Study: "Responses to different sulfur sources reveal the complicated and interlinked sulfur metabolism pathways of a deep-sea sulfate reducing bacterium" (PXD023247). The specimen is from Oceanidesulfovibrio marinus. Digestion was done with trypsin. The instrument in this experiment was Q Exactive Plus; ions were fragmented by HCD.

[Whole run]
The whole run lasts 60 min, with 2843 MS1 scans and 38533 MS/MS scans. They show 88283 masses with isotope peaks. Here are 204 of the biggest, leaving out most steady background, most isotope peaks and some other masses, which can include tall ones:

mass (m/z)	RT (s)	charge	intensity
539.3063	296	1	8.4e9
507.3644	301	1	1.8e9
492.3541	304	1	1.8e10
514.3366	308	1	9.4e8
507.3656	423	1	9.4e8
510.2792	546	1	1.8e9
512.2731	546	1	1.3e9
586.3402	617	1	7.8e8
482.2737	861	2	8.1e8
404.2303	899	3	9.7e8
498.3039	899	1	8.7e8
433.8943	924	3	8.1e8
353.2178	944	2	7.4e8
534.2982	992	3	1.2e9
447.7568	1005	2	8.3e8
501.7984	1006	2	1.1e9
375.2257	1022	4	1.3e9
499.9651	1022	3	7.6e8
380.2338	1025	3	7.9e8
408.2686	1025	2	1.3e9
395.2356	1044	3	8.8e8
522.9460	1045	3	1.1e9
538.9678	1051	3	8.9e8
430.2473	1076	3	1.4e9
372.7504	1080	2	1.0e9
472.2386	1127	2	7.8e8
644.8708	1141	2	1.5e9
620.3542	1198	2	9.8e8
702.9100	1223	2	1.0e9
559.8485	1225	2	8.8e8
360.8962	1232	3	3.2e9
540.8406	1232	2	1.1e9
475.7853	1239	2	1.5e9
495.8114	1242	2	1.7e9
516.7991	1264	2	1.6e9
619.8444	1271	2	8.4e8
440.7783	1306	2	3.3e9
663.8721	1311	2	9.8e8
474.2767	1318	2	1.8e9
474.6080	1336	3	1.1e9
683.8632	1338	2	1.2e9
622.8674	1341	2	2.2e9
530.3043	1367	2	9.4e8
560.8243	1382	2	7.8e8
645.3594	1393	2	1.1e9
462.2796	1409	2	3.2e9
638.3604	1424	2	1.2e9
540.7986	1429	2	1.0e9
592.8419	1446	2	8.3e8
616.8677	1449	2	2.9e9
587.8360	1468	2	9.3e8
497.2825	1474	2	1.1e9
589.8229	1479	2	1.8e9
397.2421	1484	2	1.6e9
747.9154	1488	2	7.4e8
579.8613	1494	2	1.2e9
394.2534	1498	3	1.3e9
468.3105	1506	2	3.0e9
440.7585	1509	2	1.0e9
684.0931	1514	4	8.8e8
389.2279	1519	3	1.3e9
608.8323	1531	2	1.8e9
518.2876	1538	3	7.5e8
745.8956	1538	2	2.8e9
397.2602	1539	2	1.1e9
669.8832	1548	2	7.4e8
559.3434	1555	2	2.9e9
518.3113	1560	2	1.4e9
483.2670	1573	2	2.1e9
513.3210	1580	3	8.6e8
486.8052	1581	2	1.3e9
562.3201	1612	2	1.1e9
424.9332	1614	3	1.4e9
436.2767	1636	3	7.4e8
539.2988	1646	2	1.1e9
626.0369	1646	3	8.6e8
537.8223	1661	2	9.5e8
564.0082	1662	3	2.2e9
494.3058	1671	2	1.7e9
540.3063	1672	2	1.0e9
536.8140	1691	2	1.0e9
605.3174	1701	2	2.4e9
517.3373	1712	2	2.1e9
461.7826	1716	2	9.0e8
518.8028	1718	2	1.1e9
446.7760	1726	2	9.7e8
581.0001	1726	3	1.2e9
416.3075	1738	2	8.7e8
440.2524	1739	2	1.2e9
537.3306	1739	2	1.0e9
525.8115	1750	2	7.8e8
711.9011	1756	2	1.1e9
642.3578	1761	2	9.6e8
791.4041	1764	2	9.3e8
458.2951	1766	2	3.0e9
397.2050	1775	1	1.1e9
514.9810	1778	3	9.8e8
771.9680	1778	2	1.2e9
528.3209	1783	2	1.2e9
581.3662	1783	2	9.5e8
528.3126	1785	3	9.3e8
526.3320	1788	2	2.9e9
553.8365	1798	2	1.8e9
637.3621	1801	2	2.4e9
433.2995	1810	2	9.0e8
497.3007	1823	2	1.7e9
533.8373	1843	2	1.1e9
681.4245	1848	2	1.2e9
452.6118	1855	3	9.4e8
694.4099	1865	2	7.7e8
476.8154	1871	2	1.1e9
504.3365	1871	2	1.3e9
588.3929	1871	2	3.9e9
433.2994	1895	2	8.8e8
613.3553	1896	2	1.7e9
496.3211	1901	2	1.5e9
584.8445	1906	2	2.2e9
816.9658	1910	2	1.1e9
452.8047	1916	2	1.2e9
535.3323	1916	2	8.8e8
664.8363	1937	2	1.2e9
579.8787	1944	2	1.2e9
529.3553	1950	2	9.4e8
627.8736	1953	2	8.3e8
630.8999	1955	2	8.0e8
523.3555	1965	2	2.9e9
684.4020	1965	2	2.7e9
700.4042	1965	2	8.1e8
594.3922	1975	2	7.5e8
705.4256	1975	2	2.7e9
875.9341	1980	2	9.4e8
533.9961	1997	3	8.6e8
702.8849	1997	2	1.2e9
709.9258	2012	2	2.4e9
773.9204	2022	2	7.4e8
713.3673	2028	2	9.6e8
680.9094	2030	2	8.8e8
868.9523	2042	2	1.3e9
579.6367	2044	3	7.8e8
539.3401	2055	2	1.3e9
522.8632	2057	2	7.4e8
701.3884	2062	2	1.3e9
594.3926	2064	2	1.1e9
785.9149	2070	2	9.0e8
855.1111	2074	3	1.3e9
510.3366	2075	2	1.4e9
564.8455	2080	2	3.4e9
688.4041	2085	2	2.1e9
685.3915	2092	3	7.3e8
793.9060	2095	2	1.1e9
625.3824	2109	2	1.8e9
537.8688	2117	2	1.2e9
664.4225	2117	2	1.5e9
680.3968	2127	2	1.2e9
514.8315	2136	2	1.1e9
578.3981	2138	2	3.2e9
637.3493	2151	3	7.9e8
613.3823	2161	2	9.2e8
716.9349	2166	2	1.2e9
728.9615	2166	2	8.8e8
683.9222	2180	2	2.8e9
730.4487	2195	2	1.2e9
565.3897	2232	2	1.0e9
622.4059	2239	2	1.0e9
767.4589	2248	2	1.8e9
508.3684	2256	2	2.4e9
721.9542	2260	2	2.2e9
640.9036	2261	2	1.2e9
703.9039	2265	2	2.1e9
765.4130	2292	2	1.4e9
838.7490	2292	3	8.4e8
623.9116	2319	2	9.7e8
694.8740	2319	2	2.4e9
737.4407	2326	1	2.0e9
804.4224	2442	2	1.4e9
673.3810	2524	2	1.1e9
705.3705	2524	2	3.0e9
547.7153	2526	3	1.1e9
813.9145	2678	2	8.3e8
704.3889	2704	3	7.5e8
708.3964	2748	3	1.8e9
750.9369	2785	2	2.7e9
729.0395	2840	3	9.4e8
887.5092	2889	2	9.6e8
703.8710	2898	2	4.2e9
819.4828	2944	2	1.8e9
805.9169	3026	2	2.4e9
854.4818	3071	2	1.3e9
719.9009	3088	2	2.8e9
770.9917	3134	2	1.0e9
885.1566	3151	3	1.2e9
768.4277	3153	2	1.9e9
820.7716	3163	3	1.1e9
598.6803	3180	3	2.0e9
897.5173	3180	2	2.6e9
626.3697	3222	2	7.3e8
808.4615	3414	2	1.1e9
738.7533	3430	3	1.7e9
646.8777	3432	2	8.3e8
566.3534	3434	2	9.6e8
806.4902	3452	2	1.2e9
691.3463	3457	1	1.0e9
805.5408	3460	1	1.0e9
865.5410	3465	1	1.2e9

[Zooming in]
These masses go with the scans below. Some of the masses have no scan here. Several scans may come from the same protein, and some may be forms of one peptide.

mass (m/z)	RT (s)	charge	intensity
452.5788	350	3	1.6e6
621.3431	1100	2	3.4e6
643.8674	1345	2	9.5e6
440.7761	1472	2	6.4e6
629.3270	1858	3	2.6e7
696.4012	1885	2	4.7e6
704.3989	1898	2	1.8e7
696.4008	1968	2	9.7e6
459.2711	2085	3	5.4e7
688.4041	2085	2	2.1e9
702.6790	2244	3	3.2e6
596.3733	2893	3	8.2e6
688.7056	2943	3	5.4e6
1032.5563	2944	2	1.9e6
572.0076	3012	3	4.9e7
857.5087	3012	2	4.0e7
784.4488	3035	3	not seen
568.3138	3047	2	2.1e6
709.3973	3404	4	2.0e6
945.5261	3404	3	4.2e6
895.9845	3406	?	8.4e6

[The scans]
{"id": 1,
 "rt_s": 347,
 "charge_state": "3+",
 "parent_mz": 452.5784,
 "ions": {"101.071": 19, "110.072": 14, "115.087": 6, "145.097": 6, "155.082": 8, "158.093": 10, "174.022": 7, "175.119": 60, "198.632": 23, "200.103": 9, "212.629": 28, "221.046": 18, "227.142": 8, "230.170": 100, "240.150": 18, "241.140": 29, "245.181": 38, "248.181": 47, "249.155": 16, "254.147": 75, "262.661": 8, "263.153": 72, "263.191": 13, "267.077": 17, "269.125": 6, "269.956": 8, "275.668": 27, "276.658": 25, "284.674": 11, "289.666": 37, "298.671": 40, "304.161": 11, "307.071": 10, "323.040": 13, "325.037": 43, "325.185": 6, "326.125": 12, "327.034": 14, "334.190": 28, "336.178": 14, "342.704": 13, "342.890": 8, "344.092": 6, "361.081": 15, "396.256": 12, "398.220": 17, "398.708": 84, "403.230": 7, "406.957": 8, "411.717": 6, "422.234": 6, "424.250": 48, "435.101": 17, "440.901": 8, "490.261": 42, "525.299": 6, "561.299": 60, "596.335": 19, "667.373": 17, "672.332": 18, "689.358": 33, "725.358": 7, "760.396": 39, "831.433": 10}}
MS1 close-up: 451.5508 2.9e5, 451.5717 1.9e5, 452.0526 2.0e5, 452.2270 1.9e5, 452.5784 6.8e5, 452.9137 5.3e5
What each peak is: 101.071 Q immonium; 110.072 H immonium; 158.093 y1-17; 175.119 y1; 200.103 internal AQ; 212.629 b2^2+; 230.170 whole tag; 254.147 b3-18^2+; 263.153 b3^2+; 289.666 b4-18^2+; 298.671 b4^2+; 304.161 y2; 325.185 b5-18^2+; 334.190 b5^2+; 336.178 y6-18^2+; 396.256 a2; 398.220 b6^2+; 403.230 y3; 424.250 b2; 490.261 y4; 525.299 b3; 561.299 y5; 596.335 b4; 667.373 b5; 672.332 y6-17; 689.358 y6; 760.396 y7; 831.433 y8
Candidates, best first:
1. [TMT6plex]-GHTAAQASVER - very high, 99%

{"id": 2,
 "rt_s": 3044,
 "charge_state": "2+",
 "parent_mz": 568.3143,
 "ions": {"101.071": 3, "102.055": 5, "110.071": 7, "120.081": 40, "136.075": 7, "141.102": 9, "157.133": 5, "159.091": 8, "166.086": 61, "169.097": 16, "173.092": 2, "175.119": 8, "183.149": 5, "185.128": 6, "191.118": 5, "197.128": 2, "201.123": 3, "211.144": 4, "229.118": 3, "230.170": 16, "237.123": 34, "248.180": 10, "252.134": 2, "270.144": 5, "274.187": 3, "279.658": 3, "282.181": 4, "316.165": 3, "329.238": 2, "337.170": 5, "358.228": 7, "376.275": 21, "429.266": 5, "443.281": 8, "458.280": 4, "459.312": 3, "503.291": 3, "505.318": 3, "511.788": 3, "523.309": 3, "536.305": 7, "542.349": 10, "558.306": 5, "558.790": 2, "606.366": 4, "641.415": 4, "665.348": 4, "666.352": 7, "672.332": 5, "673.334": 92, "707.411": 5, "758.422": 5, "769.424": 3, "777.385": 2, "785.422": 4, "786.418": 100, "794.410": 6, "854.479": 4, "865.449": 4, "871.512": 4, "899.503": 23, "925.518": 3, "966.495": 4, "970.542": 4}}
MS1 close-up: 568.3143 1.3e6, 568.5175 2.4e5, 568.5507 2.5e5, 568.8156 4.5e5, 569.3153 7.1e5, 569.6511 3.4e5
What each peak is: 101.071 Q immonium; 102.055 E immonium; 120.081 F immonium; 157.133 internal LA-28; 166.086 y1; 185.128 internal LA; 201.123 internal DL-28; 229.118 internal DL; 230.170 whole tag; 237.123 y2; 358.228 b1; 429.266 b2; 558.306 b3; 673.334 b4; 758.422 a5; 786.418 b5; 871.512 a6; 899.503 b6; 970.542 b7
Candidates, best first:
1. [TMT6plex]-QAEDLLAF - very high, 99%

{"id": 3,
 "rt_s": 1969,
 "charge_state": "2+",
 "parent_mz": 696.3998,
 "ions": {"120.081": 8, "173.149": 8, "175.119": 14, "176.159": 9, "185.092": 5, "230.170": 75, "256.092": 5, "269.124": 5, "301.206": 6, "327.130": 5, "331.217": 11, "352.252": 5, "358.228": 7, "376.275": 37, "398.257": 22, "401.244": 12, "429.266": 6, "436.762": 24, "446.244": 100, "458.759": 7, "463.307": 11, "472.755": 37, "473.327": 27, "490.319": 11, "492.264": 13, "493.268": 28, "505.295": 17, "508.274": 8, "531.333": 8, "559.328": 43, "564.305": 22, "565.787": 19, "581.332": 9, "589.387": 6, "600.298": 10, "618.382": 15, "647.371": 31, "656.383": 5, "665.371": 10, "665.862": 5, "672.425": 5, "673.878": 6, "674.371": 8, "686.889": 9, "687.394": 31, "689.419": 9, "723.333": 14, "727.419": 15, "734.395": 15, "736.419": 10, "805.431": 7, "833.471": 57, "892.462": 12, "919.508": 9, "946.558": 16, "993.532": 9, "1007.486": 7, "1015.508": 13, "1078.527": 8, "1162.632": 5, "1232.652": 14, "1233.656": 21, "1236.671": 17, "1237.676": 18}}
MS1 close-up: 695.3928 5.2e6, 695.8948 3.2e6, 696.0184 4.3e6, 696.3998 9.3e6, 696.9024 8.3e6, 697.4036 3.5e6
What each peak is: 230.170 whole tag; 331.217 b1; 376.275 y1; 446.244 b2; 463.307 y2; 531.333 a3; 559.328 b3; 647.371 y3-18; 656.383 b4; 687.394 prec-18^2+; 727.419 b5; 736.419 y4; 833.471 y5; 946.558 y6
Candidates, best first:
1. [TMT6plex]-TDIPAW[Oxidation]SK[TMT6plex] - high, 90%

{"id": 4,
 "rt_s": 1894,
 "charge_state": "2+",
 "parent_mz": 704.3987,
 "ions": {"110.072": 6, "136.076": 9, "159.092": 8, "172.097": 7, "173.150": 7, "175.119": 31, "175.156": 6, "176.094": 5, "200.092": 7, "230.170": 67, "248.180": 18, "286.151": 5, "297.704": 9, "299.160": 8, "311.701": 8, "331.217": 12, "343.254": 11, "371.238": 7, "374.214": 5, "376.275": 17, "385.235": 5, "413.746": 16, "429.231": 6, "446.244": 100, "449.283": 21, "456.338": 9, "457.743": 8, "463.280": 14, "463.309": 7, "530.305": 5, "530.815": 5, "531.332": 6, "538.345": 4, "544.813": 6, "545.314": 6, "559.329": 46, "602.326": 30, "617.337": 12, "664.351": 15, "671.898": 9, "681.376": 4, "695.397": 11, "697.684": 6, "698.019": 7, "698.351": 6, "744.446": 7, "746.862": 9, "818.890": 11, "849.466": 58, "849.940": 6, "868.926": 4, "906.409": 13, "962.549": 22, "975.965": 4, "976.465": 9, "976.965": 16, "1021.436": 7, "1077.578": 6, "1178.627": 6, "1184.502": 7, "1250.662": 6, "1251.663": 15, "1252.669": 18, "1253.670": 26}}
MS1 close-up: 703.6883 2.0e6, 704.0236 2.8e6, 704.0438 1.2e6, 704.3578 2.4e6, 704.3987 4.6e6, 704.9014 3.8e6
Compared with scan 3, the neutral mass is about 16.00 Da heavier. The peaks in common include scan 3's b1, b2, b3, y1 and y2. Moved by the same mass: scan 3's y5 to 849.466, y6 to 962.549.
What each peak is: 159.092 W immonium; 230.170 whole tag; 331.217 b1; 376.275 y1; 446.244 b2; 463.309 y2; 531.332 a3; 559.329 b3; 664.351 y3-17; 681.376 y3; 695.397 prec-18^2+; 849.466 y5; 962.549 y6; 1077.578 y7
Candidates, best first:
1. [TMT6plex]-TDIPAW[Dioxidation]SK[TMT6plex] - high, 90%

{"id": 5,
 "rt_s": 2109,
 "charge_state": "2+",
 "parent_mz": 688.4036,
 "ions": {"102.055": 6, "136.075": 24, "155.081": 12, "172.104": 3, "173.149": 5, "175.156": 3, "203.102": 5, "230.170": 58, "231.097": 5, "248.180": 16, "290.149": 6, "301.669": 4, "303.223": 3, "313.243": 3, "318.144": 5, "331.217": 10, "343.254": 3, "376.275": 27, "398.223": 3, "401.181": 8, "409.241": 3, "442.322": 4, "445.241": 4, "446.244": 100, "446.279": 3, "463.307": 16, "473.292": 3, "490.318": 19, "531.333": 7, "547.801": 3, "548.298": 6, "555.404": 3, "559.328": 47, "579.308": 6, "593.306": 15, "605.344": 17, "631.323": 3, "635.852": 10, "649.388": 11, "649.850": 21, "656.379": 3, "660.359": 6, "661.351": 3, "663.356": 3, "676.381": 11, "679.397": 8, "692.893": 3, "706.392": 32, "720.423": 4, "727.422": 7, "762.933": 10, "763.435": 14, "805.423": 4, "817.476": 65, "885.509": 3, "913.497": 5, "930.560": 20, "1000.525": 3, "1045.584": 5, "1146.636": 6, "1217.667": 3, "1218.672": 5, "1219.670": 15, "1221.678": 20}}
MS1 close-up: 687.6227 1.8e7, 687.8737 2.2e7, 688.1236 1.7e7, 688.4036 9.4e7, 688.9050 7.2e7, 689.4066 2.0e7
Against scan 3, this peptide measures about 15.99 Da lighter. Recurring here: that scan's b1, b2, b3, b4, b5, y1 and y2. Shifted by that mass: that scan's y4 to 720.423, y5 to 817.476, y6 to 930.560.
What each peak is: 230.170 whole tag; 303.223 a1; 331.217 b1; 376.275 y1; 409.241 y5^2+; 446.244 b2; 446.279 y2-17; 463.307 y2; 531.333 a3; 559.328 b3; 649.388 y3; 656.379 b4; 679.397 prec-18^2+; 720.423 y4; 727.422 b5; 817.476 y5; 913.497 b6; 930.560 y6; 1000.525 b7; 1045.584 y7
Candidates, best first:
1. [TMT6plex]-TDIPAWSK[TMT6plex] - very high, 99%

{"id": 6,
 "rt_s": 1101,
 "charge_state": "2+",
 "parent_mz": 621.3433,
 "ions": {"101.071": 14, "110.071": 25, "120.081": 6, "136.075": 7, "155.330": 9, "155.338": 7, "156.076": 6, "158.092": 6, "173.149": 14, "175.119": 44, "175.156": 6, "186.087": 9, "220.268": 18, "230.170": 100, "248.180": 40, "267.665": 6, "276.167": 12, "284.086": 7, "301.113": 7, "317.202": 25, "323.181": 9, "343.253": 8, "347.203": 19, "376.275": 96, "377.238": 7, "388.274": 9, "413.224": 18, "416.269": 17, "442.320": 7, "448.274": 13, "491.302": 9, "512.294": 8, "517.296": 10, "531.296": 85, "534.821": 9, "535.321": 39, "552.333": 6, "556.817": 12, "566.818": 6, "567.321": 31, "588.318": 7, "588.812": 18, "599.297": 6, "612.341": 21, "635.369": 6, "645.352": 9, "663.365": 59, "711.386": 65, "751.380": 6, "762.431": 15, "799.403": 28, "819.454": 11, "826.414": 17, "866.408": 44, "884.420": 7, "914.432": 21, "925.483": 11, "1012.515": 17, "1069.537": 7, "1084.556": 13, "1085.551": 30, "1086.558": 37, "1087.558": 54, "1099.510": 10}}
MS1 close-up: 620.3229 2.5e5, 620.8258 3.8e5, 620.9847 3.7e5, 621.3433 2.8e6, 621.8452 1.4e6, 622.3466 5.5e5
What each peak is: 136.075 Y immonium; 230.170 whole tag; 317.202 b1; 376.275 y1; 388.274 a2; 416.269 b2; 491.302 y2; 531.296 b3; 588.318 b4; 612.341 prec-18^2+; 711.386 y4; 751.380 b5; 826.414 y5; 866.408 b6; 925.483 y6
Candidates, best first:
1. [TMT6plex]-SVDGYDK[TMT6plex] - very high, 99%

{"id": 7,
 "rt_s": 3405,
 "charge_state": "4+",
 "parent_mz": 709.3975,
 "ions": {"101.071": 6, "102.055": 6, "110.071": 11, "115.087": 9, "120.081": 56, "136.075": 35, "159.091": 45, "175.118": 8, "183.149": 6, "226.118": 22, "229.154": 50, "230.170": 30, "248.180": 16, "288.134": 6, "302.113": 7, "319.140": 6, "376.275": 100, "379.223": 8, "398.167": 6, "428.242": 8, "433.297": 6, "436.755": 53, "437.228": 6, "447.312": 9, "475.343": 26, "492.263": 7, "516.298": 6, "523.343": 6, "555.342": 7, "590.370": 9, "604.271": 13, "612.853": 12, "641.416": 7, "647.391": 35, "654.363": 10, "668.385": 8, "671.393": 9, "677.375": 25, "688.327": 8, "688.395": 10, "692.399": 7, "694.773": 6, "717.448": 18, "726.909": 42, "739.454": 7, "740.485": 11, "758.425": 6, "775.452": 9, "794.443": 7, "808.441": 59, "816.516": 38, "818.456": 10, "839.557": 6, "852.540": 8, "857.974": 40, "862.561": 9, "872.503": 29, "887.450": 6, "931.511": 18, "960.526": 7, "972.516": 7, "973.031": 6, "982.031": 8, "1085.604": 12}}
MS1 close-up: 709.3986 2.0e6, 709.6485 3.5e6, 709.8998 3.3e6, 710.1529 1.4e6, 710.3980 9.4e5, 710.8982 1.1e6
What each peak is: 101.071 Q immonium; 102.055 E immonium; 120.081 F immonium; 136.075 Y immonium; 226.118 internal PQ; 230.170 whole tag; 376.275 y1; 379.223 y5-18^2+; 398.167 internal PQGD; 428.242 y6-17^2+; 436.755 y6^2+; 475.343 y2; 492.263 b2; 555.342 b5^2+; 590.370 y3; 612.853 b6^2+; 647.391 y4; 677.375 b7^2+; 726.909 b8^2+; 758.425 y5-17; 775.452 y5; 808.441 b9^2+; 857.974 b10^2+; 872.503 y6; 931.511 b11^2+; 973.031 b12-18^2+; 982.031 b12^2+
Candidates, best first:
1. [TMT6plex]-FDLFK[TMT6plex]DEVYVFTPQGDVK[TMT6plex] - very high, 99%

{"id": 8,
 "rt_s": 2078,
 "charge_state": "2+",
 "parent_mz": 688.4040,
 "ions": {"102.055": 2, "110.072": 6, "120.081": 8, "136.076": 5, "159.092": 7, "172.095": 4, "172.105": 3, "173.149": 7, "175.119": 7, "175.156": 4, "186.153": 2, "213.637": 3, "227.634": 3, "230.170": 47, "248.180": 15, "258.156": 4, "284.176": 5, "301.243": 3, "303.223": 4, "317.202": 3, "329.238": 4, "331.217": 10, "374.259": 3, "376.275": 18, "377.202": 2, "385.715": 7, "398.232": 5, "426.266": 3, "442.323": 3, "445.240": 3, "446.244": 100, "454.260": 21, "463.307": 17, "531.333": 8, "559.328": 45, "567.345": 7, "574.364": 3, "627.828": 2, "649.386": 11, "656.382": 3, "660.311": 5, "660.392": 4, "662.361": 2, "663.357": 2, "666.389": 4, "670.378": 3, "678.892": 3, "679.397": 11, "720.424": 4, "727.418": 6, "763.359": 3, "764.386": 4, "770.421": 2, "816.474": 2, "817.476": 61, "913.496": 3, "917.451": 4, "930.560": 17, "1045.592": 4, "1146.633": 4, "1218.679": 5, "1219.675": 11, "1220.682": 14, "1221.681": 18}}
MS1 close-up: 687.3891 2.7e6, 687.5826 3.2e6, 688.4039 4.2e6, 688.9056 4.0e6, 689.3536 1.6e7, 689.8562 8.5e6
Same precursor as scan 5. The peaks in common include scan 5's b6, y1, y2, y3, y4, y5, y6 and y7.
What each peak is: 159.092 W immonium; 230.170 whole tag; 303.223 a1; 331.217 b1; 376.275 y1; 446.244 b2; 463.307 y2; 531.333 a3; 559.328 b3; 649.386 y3; 656.382 b4; 679.397 prec-18^2+; 720.424 y4; 727.418 b5; 817.476 y5; 913.496 b6; 930.560 y6; 1045.592 y7
Candidates, best first:
1. [TMT6plex]-TDIPAWSK[TMT6plex] - very high, 99%

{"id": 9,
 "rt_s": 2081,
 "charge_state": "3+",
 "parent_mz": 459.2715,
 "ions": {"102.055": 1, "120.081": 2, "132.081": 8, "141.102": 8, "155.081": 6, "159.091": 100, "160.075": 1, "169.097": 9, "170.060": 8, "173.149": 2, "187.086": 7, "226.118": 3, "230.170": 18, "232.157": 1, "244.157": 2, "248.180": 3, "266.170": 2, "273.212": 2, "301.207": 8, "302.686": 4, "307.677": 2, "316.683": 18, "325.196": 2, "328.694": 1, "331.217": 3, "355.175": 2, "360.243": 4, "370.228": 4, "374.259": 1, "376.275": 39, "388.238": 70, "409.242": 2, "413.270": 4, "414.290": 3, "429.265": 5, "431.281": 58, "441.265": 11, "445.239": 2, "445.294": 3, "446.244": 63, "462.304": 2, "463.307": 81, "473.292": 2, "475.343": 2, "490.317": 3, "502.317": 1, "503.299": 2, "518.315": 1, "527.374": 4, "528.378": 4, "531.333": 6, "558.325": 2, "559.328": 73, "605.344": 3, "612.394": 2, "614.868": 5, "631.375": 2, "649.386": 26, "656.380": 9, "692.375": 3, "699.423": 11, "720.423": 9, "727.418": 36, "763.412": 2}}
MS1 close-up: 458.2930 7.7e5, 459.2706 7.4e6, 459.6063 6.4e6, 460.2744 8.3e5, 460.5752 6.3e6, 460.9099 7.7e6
Same neutral mass as scan 5, at another charge and at about the same time. Recurring here: scan 5's b3, b4, b5, y1, y2, y3, y4 and y5^2+.
What each peak is: 141.102 internal PA-28; 159.091 W immonium; 169.097 internal PA; 230.170 whole tag; 232.157 y2^2+; 316.683 y3-17^2+; 325.196 y3^2+; 331.217 b1; 355.175 internal PAW; 376.275 y1; 409.242 y5^2+; 445.294 y2-18; 446.244 b2; 463.307 y2; 531.333 a3; 559.328 b3; 631.375 y3-18; 649.386 y3; 656.380 b4; 699.423 a5; 720.423 y4; 727.418 b5
Candidates, best first:
1. [TMT6plex]-TDIPAWSK[TMT6plex] - very high, 99%

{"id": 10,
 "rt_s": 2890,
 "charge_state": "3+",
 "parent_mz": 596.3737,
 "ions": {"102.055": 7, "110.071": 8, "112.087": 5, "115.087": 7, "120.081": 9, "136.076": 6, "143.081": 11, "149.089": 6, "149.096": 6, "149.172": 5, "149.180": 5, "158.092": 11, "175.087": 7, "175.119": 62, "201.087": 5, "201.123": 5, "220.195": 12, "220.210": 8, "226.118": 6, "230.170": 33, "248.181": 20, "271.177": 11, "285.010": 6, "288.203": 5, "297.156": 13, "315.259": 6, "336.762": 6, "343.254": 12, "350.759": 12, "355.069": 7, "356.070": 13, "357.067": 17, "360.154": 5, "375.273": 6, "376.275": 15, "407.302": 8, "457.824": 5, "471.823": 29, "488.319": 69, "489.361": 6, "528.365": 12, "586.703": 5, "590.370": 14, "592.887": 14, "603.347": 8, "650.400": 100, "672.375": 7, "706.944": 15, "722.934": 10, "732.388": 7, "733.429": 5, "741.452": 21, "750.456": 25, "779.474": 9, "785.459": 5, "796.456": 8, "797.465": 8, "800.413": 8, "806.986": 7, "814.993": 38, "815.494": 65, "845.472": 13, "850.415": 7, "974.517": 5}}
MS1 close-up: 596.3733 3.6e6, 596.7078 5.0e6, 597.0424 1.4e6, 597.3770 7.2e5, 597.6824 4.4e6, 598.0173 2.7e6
What each peak is: 102.055 E immonium; 112.087 R-17 immonium; 158.092 y1-17; 175.119 y1; 201.123 internal LS; 230.170 whole tag; 271.177 y2-17; 288.203 y2; 315.259 a1; 343.254 b1; 350.759 b2^2+; 407.302 b3^2+; 471.823 b4^2+; 488.319 y4; 528.365 b5^2+; 590.370 prec-18^3+; 592.887 b6^2+; 603.347 y5; 650.400 b7^2+; 706.944 b8^2+; 722.934 y10^2+; 732.388 y6; 741.452 b9-18^2+; 750.456 b9^2+; 845.472 y7; 974.517 y8
Candidates, best first:
1. [TMT6plex]-LK[TMT6plex]LELEDLSLR - very high, 99%

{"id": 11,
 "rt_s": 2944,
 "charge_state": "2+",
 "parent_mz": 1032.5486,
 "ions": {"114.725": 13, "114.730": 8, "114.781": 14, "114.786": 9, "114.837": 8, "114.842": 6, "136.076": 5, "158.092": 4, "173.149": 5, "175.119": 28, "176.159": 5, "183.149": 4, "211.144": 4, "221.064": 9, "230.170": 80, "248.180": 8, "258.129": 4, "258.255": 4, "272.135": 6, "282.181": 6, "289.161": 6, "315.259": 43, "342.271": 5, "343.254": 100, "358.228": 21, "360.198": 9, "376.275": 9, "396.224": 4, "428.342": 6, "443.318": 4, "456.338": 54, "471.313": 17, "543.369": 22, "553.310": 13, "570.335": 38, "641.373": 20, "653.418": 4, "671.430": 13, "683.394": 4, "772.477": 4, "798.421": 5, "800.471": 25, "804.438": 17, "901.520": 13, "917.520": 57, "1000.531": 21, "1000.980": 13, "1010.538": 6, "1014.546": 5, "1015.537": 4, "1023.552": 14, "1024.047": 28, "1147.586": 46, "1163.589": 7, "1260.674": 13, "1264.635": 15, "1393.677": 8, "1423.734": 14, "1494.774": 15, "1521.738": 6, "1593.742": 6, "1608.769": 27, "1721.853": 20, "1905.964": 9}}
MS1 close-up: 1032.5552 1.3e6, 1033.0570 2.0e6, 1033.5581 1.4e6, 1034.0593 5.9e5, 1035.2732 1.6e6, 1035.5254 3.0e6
What each peak is: 136.076 Y immonium; 158.092 y1-17; 175.119 y1; 183.149 internal PL-28; 211.144 internal PL; 230.170 whole tag; 272.135 y2-17; 282.181 internal APL; 289.161 y2; 315.259 a1; 343.254 b1; 360.198 y3; 396.224 internal PLAN; 428.342 a2; 456.338 b2; 543.369 b3; 553.310 y5-17; 570.335 y5; 641.373 y6; 653.418 b4-18; 671.430 b4; 772.477 a5; 800.471 b5; 804.438 y7; 901.520 b6; 917.520 y8; 1014.546 b7-18; 1015.537 b7-17; 1023.552 prec-18^2+; 1024.047 prec-17^2+; 1147.586 b8; 1163.589 y10; 1260.674 b9; 1264.635 y11; 1393.677 y12; 1423.734 b10; 1494.774 b11; 1521.738 y13; 1608.769 y14; 1721.853 y15
Candidates, best first:
1. [TMT6plex]-IISQETMDIYAPLANR - high, 90%

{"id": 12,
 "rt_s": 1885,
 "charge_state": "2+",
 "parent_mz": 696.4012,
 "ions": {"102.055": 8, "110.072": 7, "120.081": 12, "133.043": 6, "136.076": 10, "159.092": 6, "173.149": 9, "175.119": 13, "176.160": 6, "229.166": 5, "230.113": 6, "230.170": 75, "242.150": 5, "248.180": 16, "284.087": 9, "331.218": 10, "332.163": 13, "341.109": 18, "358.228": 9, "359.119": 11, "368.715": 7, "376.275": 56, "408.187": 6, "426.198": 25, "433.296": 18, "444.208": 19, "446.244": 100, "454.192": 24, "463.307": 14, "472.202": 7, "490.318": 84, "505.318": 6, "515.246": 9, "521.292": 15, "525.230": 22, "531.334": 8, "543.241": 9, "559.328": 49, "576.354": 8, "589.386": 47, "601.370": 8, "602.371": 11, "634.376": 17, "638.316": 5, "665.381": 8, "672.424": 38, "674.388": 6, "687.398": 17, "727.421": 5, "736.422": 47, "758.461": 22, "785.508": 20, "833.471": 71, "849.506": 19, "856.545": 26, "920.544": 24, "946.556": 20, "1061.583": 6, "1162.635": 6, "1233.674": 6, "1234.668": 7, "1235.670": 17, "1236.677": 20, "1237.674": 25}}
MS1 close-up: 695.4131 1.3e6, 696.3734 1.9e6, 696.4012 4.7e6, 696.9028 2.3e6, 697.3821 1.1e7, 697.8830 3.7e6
The same precursor as scan 3. The peaks in common include scan 3's b2, b3, b5, y1, y2, y4, y5 and y6.
What each peak is: 159.092 W immonium; 230.170 whole tag; 331.218 b1; 368.715 y4^2+; 376.275 y1; 446.244 b2; 463.307 y2; 531.334 a3; 559.328 b3; 665.381 y3; 687.398 prec-18^2+; 727.421 b5; 736.422 y4; 833.471 y5; 946.556 y6; 1061.583 y7
Candidates, best first:
1. [TMT6plex]-TDIPAW[Oxidation]SK[TMT6plex] - high, 90%

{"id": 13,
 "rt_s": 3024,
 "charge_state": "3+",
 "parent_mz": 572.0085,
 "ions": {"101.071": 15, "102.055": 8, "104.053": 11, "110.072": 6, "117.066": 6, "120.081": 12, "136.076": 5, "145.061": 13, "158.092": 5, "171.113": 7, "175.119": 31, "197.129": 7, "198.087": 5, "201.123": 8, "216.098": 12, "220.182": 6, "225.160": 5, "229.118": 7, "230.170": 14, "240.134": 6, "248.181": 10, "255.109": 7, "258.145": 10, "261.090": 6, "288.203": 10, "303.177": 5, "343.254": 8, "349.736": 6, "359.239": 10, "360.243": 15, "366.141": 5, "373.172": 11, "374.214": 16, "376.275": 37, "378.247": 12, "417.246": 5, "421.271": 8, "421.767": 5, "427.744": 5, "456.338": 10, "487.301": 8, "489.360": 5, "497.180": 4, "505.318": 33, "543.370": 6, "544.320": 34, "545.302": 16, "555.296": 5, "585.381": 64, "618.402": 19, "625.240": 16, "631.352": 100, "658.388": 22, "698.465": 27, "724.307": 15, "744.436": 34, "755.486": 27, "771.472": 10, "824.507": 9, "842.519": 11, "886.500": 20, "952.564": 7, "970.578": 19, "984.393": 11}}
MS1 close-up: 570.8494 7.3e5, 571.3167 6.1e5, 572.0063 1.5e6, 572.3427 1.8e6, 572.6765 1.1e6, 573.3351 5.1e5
What each peak is: 101.071 Q immonium; 102.055 E immonium; 117.066 internal GS-28; 145.061 internal GS; 158.092 y1-17; 171.113 internal IG; 175.119 y1; 198.087 internal SQ-18; 201.123 internal IS; 216.098 internal SQ; 230.170 whole tag; 240.134 internal IGS-18; 258.145 internal IGS; 303.177 y2; 343.254 b1; 374.214 y3; 427.744 y8-18^2+; 456.338 b2; 487.301 y4; 544.320 y5; 585.381 b3; 631.352 y6; 698.465 b4; 744.436 y7; 755.486 b5; 824.507 b6-18; 842.519 b6; 952.564 b7-18; 970.578 b7
Candidates, best first:
1. [TMT6plex]-LLEIGSQISGLAQR - very high, 99%

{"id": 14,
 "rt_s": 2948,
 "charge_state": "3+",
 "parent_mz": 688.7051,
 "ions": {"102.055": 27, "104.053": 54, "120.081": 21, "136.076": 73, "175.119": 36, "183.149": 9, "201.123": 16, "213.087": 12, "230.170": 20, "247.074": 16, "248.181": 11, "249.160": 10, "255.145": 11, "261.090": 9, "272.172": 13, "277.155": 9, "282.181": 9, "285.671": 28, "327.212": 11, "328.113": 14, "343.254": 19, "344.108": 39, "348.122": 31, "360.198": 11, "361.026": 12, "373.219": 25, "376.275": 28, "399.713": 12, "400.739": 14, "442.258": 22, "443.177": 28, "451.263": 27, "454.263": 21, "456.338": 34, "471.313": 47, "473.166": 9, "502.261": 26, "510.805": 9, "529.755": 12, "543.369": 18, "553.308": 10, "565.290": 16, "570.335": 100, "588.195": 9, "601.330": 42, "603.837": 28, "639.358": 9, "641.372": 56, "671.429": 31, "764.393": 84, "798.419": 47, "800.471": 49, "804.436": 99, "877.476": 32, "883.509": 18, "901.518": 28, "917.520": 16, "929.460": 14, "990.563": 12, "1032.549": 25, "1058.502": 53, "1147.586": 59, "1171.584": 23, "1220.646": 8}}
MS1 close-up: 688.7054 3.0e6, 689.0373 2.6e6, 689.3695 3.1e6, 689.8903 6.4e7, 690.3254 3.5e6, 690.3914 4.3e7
The same neutral mass as scan 11, at another charge and at about the same time. Shared peaks include that scan's b6, b8, y1, y3, y5, y6, y7 and y8.
What each peak is: 102.055 E immonium; 104.053 M immonium; 136.076 Y immonium; 175.119 y1; 201.123 internal IS; 230.170 whole tag; 247.074 internal MD; 277.155 y5-17^2+; 282.181 internal APL; 285.671 y5^2+; 343.254 b1; 348.122 internal TMD; 360.198 y3; 456.338 b2; 543.369 b3; 553.308 y5-17; 570.335 y5; 641.372 y6; 671.429 b4; 800.471 b5; 804.436 y7; 883.509 b6-18; 901.518 b6; 917.520 y8; 1032.549 prec^2+; 1147.586 b8
Candidates, best first:
1. [TMT6plex]-IISQETMDIYAPLANR - very high, 99%

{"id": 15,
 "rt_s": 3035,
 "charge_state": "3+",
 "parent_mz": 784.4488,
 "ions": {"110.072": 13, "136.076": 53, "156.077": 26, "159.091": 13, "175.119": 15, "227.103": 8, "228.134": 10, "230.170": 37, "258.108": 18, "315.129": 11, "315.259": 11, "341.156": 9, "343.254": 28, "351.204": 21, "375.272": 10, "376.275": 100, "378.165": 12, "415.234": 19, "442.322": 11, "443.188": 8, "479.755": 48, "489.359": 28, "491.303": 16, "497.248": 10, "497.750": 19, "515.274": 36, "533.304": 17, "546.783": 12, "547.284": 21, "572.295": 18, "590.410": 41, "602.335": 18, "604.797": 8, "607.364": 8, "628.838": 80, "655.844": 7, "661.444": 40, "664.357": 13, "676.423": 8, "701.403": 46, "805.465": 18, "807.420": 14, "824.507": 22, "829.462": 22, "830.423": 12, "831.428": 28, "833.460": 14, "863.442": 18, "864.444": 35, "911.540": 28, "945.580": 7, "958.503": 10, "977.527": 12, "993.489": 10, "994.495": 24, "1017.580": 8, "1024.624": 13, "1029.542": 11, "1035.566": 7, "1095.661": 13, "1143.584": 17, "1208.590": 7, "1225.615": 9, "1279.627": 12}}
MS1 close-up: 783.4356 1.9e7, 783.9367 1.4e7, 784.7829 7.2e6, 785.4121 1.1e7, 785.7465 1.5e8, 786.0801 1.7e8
What each peak is: 136.076 Y immonium; 230.170 whole tag; 315.129 internal EAN; 376.275 y1; 443.188 internal QEAN; 489.359 y2; 590.410 y3; 602.335 b4; 661.444 y4; 701.403 b5; 824.507 y5; 829.462 b6; 911.540 y6; 958.503 b7; 1024.624 y7; 1029.542 b8; 1095.661 y8; 1143.584 b9
Candidates, best first:
1. [TMT6plex]-ATEAVQEANIALSYATIK[TMT6plex] - very high, 99%

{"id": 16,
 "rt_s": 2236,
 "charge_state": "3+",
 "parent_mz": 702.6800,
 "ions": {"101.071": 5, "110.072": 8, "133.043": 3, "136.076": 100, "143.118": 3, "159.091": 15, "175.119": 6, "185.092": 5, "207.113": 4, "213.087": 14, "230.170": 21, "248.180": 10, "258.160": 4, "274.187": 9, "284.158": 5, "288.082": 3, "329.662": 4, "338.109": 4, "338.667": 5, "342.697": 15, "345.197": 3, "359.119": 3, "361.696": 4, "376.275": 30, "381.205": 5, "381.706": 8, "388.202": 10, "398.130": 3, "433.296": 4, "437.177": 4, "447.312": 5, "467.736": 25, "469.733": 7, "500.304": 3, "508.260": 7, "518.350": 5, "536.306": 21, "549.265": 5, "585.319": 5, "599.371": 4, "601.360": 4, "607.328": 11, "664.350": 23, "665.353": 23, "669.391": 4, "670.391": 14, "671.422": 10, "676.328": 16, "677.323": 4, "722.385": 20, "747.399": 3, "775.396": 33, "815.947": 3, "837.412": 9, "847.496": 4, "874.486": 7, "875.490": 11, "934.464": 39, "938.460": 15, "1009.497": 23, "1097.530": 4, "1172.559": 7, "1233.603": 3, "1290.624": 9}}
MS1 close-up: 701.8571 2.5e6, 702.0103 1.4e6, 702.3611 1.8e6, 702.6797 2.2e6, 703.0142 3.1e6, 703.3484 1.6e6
What each peak is: 101.071 Q immonium; 133.043 C(cam) immonium; 136.076 Y immonium; 159.091 W immonium; 185.092 internal PD-28; 213.087 internal PD; 230.170 whole tag; 361.696 y3^2+; 376.275 y1; 467.736 y5^2+; 536.306 y2; 549.265 y6^2+; 676.328 b4; 722.385 y3; 747.399 a5; 775.396 b5; 837.412 y4; 934.464 y5; 938.460 b6; 1009.497 b7; 1097.530 y6; 1172.559 b8
Candidates, best first:
1. [TMT6plex]-GQTC[Carbamidomethyl]VYAYPDWC[Carbamidomethyl]K[TMT6plex] - very high, 99%

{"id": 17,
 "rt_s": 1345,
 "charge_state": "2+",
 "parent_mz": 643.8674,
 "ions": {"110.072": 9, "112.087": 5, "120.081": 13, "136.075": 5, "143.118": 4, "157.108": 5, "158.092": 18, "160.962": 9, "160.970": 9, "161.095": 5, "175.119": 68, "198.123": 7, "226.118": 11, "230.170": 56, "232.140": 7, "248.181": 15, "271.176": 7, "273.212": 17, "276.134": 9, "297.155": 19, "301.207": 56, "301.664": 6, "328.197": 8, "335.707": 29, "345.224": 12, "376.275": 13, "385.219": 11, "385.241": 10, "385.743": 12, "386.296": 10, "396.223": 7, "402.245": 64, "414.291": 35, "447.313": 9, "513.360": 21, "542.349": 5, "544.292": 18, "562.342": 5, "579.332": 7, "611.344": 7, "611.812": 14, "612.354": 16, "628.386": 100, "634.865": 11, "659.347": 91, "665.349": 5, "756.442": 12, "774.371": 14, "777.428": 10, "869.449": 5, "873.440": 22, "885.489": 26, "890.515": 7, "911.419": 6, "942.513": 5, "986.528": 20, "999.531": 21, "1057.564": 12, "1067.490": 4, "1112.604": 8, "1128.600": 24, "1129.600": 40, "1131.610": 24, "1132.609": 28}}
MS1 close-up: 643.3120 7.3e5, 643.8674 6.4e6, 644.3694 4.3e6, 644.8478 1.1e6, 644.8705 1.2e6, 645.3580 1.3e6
What each peak is: 112.087 R-17 immonium; 157.108 y1-18; 158.092 y1-17; 175.119 y1; 230.170 whole tag; 271.176 y2-17; 273.212 a1; 301.207 b1; 328.197 y3-17; 345.224 y3; 385.219 y4-17; 386.296 a2; 402.245 y4; 414.291 b2; 513.360 b3; 628.386 b4; 634.865 prec-18^2+; 659.347 y6; 756.442 b5; 774.371 y7; 873.440 y8; 885.489 b6; 942.513 b7; 986.528 y9; 999.531 b8; 1112.604 b9
Candidates, best first:
1. [TMT6plex]-AIVDQEGGIR - very high, 99%

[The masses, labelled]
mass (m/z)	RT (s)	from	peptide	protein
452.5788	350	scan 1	[TMT6plex]-GHTAAQASVER	Efflux RND transporter periplasmic adaptor subunit (A0ABX6NJ37)
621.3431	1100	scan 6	[TMT6plex]-SVDGYDK[TMT6plex]	Sulfurtransferase TusA family protein (A0A6P1ZDI1)
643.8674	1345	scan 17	[TMT6plex]-AIVDQEGGIR	Chemotaxis protein (A0ABX6NDN5)
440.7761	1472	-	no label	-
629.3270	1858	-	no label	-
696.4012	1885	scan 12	[TMT6plex]-TDIPAW[Oxidation]SK[TMT6plex]	Sulfurtransferase TusA family protein (A0A6P1ZDI1)
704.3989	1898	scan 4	[TMT6plex]-TDIPAW[Dioxidation]SK[TMT6plex]	Sulfurtransferase TusA family protein (A0A6P1ZDI1)
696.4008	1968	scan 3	[TMT6plex]-TDIPAW[Oxidation]SK[TMT6plex]	Sulfurtransferase TusA family protein (A0A6P1ZDI1)
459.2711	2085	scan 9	[TMT6plex]-TDIPAWSK[TMT6plex]	Sulfurtransferase TusA family protein (A0A6P1ZDI1)
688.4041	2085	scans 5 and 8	[TMT6plex]-TDIPAWSK[TMT6plex]	Sulfurtransferase TusA family protein (A0A6P1ZDI1)
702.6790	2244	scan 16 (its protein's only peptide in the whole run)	[TMT6plex]-GQTC[Carbamidomethyl]VYAYPDWC[Carbamidomethyl]K[TMT6plex]	4Fe-4S dicluster domain-containing protein (A0A6P1ZG79) (rests on one peptide)
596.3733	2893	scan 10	[TMT6plex]-LK[TMT6plex]LELEDLSLR	Bifunctional (P)ppGpp synthetase/guanosine-3',5'-bis(Diphosphate) 3'-pyrophosphohydrolase (A0A6P1ZEZ1)
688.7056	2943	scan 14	[TMT6plex]-IISQETMDIYAPLANR	Bifunctional (P)ppGpp synthetase/guanosine-3',5'-bis(Diphosphate) 3'-pyrophosphohydrolase (A0A6P1ZEZ1)
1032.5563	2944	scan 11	[TMT6plex]-IISQETMDIYAPLANR	Bifunctional (P)ppGpp synthetase/guanosine-3',5'-bis(Diphosphate) 3'-pyrophosphohydrolase (A0A6P1ZEZ1)
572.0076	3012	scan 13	[TMT6plex]-LLEIGSQISGLAQR	Chemotaxis protein (A0ABX6NDN5)
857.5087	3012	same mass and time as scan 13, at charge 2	[TMT6plex]-LLEIGSQISGLAQR	Chemotaxis protein (A0ABX6NDN5)
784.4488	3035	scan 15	[TMT6plex]-ATEAVQEANIALSYATIK[TMT6plex]	Efflux RND transporter periplasmic adaptor subunit (A0ABX6NJ37)
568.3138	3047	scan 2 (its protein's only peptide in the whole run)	[TMT6plex]-QAEDLLAF	Uncharacterized protein (A0ABX6NE75) (rests on one peptide)
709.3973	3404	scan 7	[TMT6plex]-FDLFK[TMT6plex]DEVYVFTPQGDVK[TMT6plex]	Bifunctional (P)ppGpp synthetase/guanosine-3',5'-bis(Diphosphate) 3'-pyrophosphohydrolase (A0A6P1ZEZ1)
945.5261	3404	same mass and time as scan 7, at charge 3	[TMT6plex]-FDLFK[TMT6plex]DEVYVFTPQGDVK[TMT6plex]	Bifunctional (P)ppGpp synthetase/guanosine-3',5'-bis(Diphosphate) 3'-pyrophosphohydrolase (A0A6P1ZEZ1)
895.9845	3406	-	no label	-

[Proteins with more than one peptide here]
- Scans 1 and 15: 2 peptides of Efflux RND transporter periplasmic adaptor subunit (E8L03_12230, A0ABX6NJ37). These scans cover residues 187-215 of its 401 residues.
- Scans 3, 4, 5, 6, 8, 9 and 12: 2 peptides of Sulfurtransferase TusA family protein (DQK91_16360, A0A6P1ZDI1). These scans cover residues 53-60 and 71-77 of its 84 residues.
- Scans 7, 10, 11 and 14: 3 peptides of Bifunctional (P)ppGpp synthetase/guanosine-3',5'-bis(Diphosphate) 3'-pyrophosphohydrolase (DQK91_13340, A0A6P1ZEZ1). These scans cover residues 157-172, 178-188 and 380-397 of its 737 residues.
- Scans 13 and 17: 2 peptides of Chemotaxis protein (E8L03_04815, A0ABX6NDN5). These scans cover residues 124-133 and 227-240 of its 694 residues.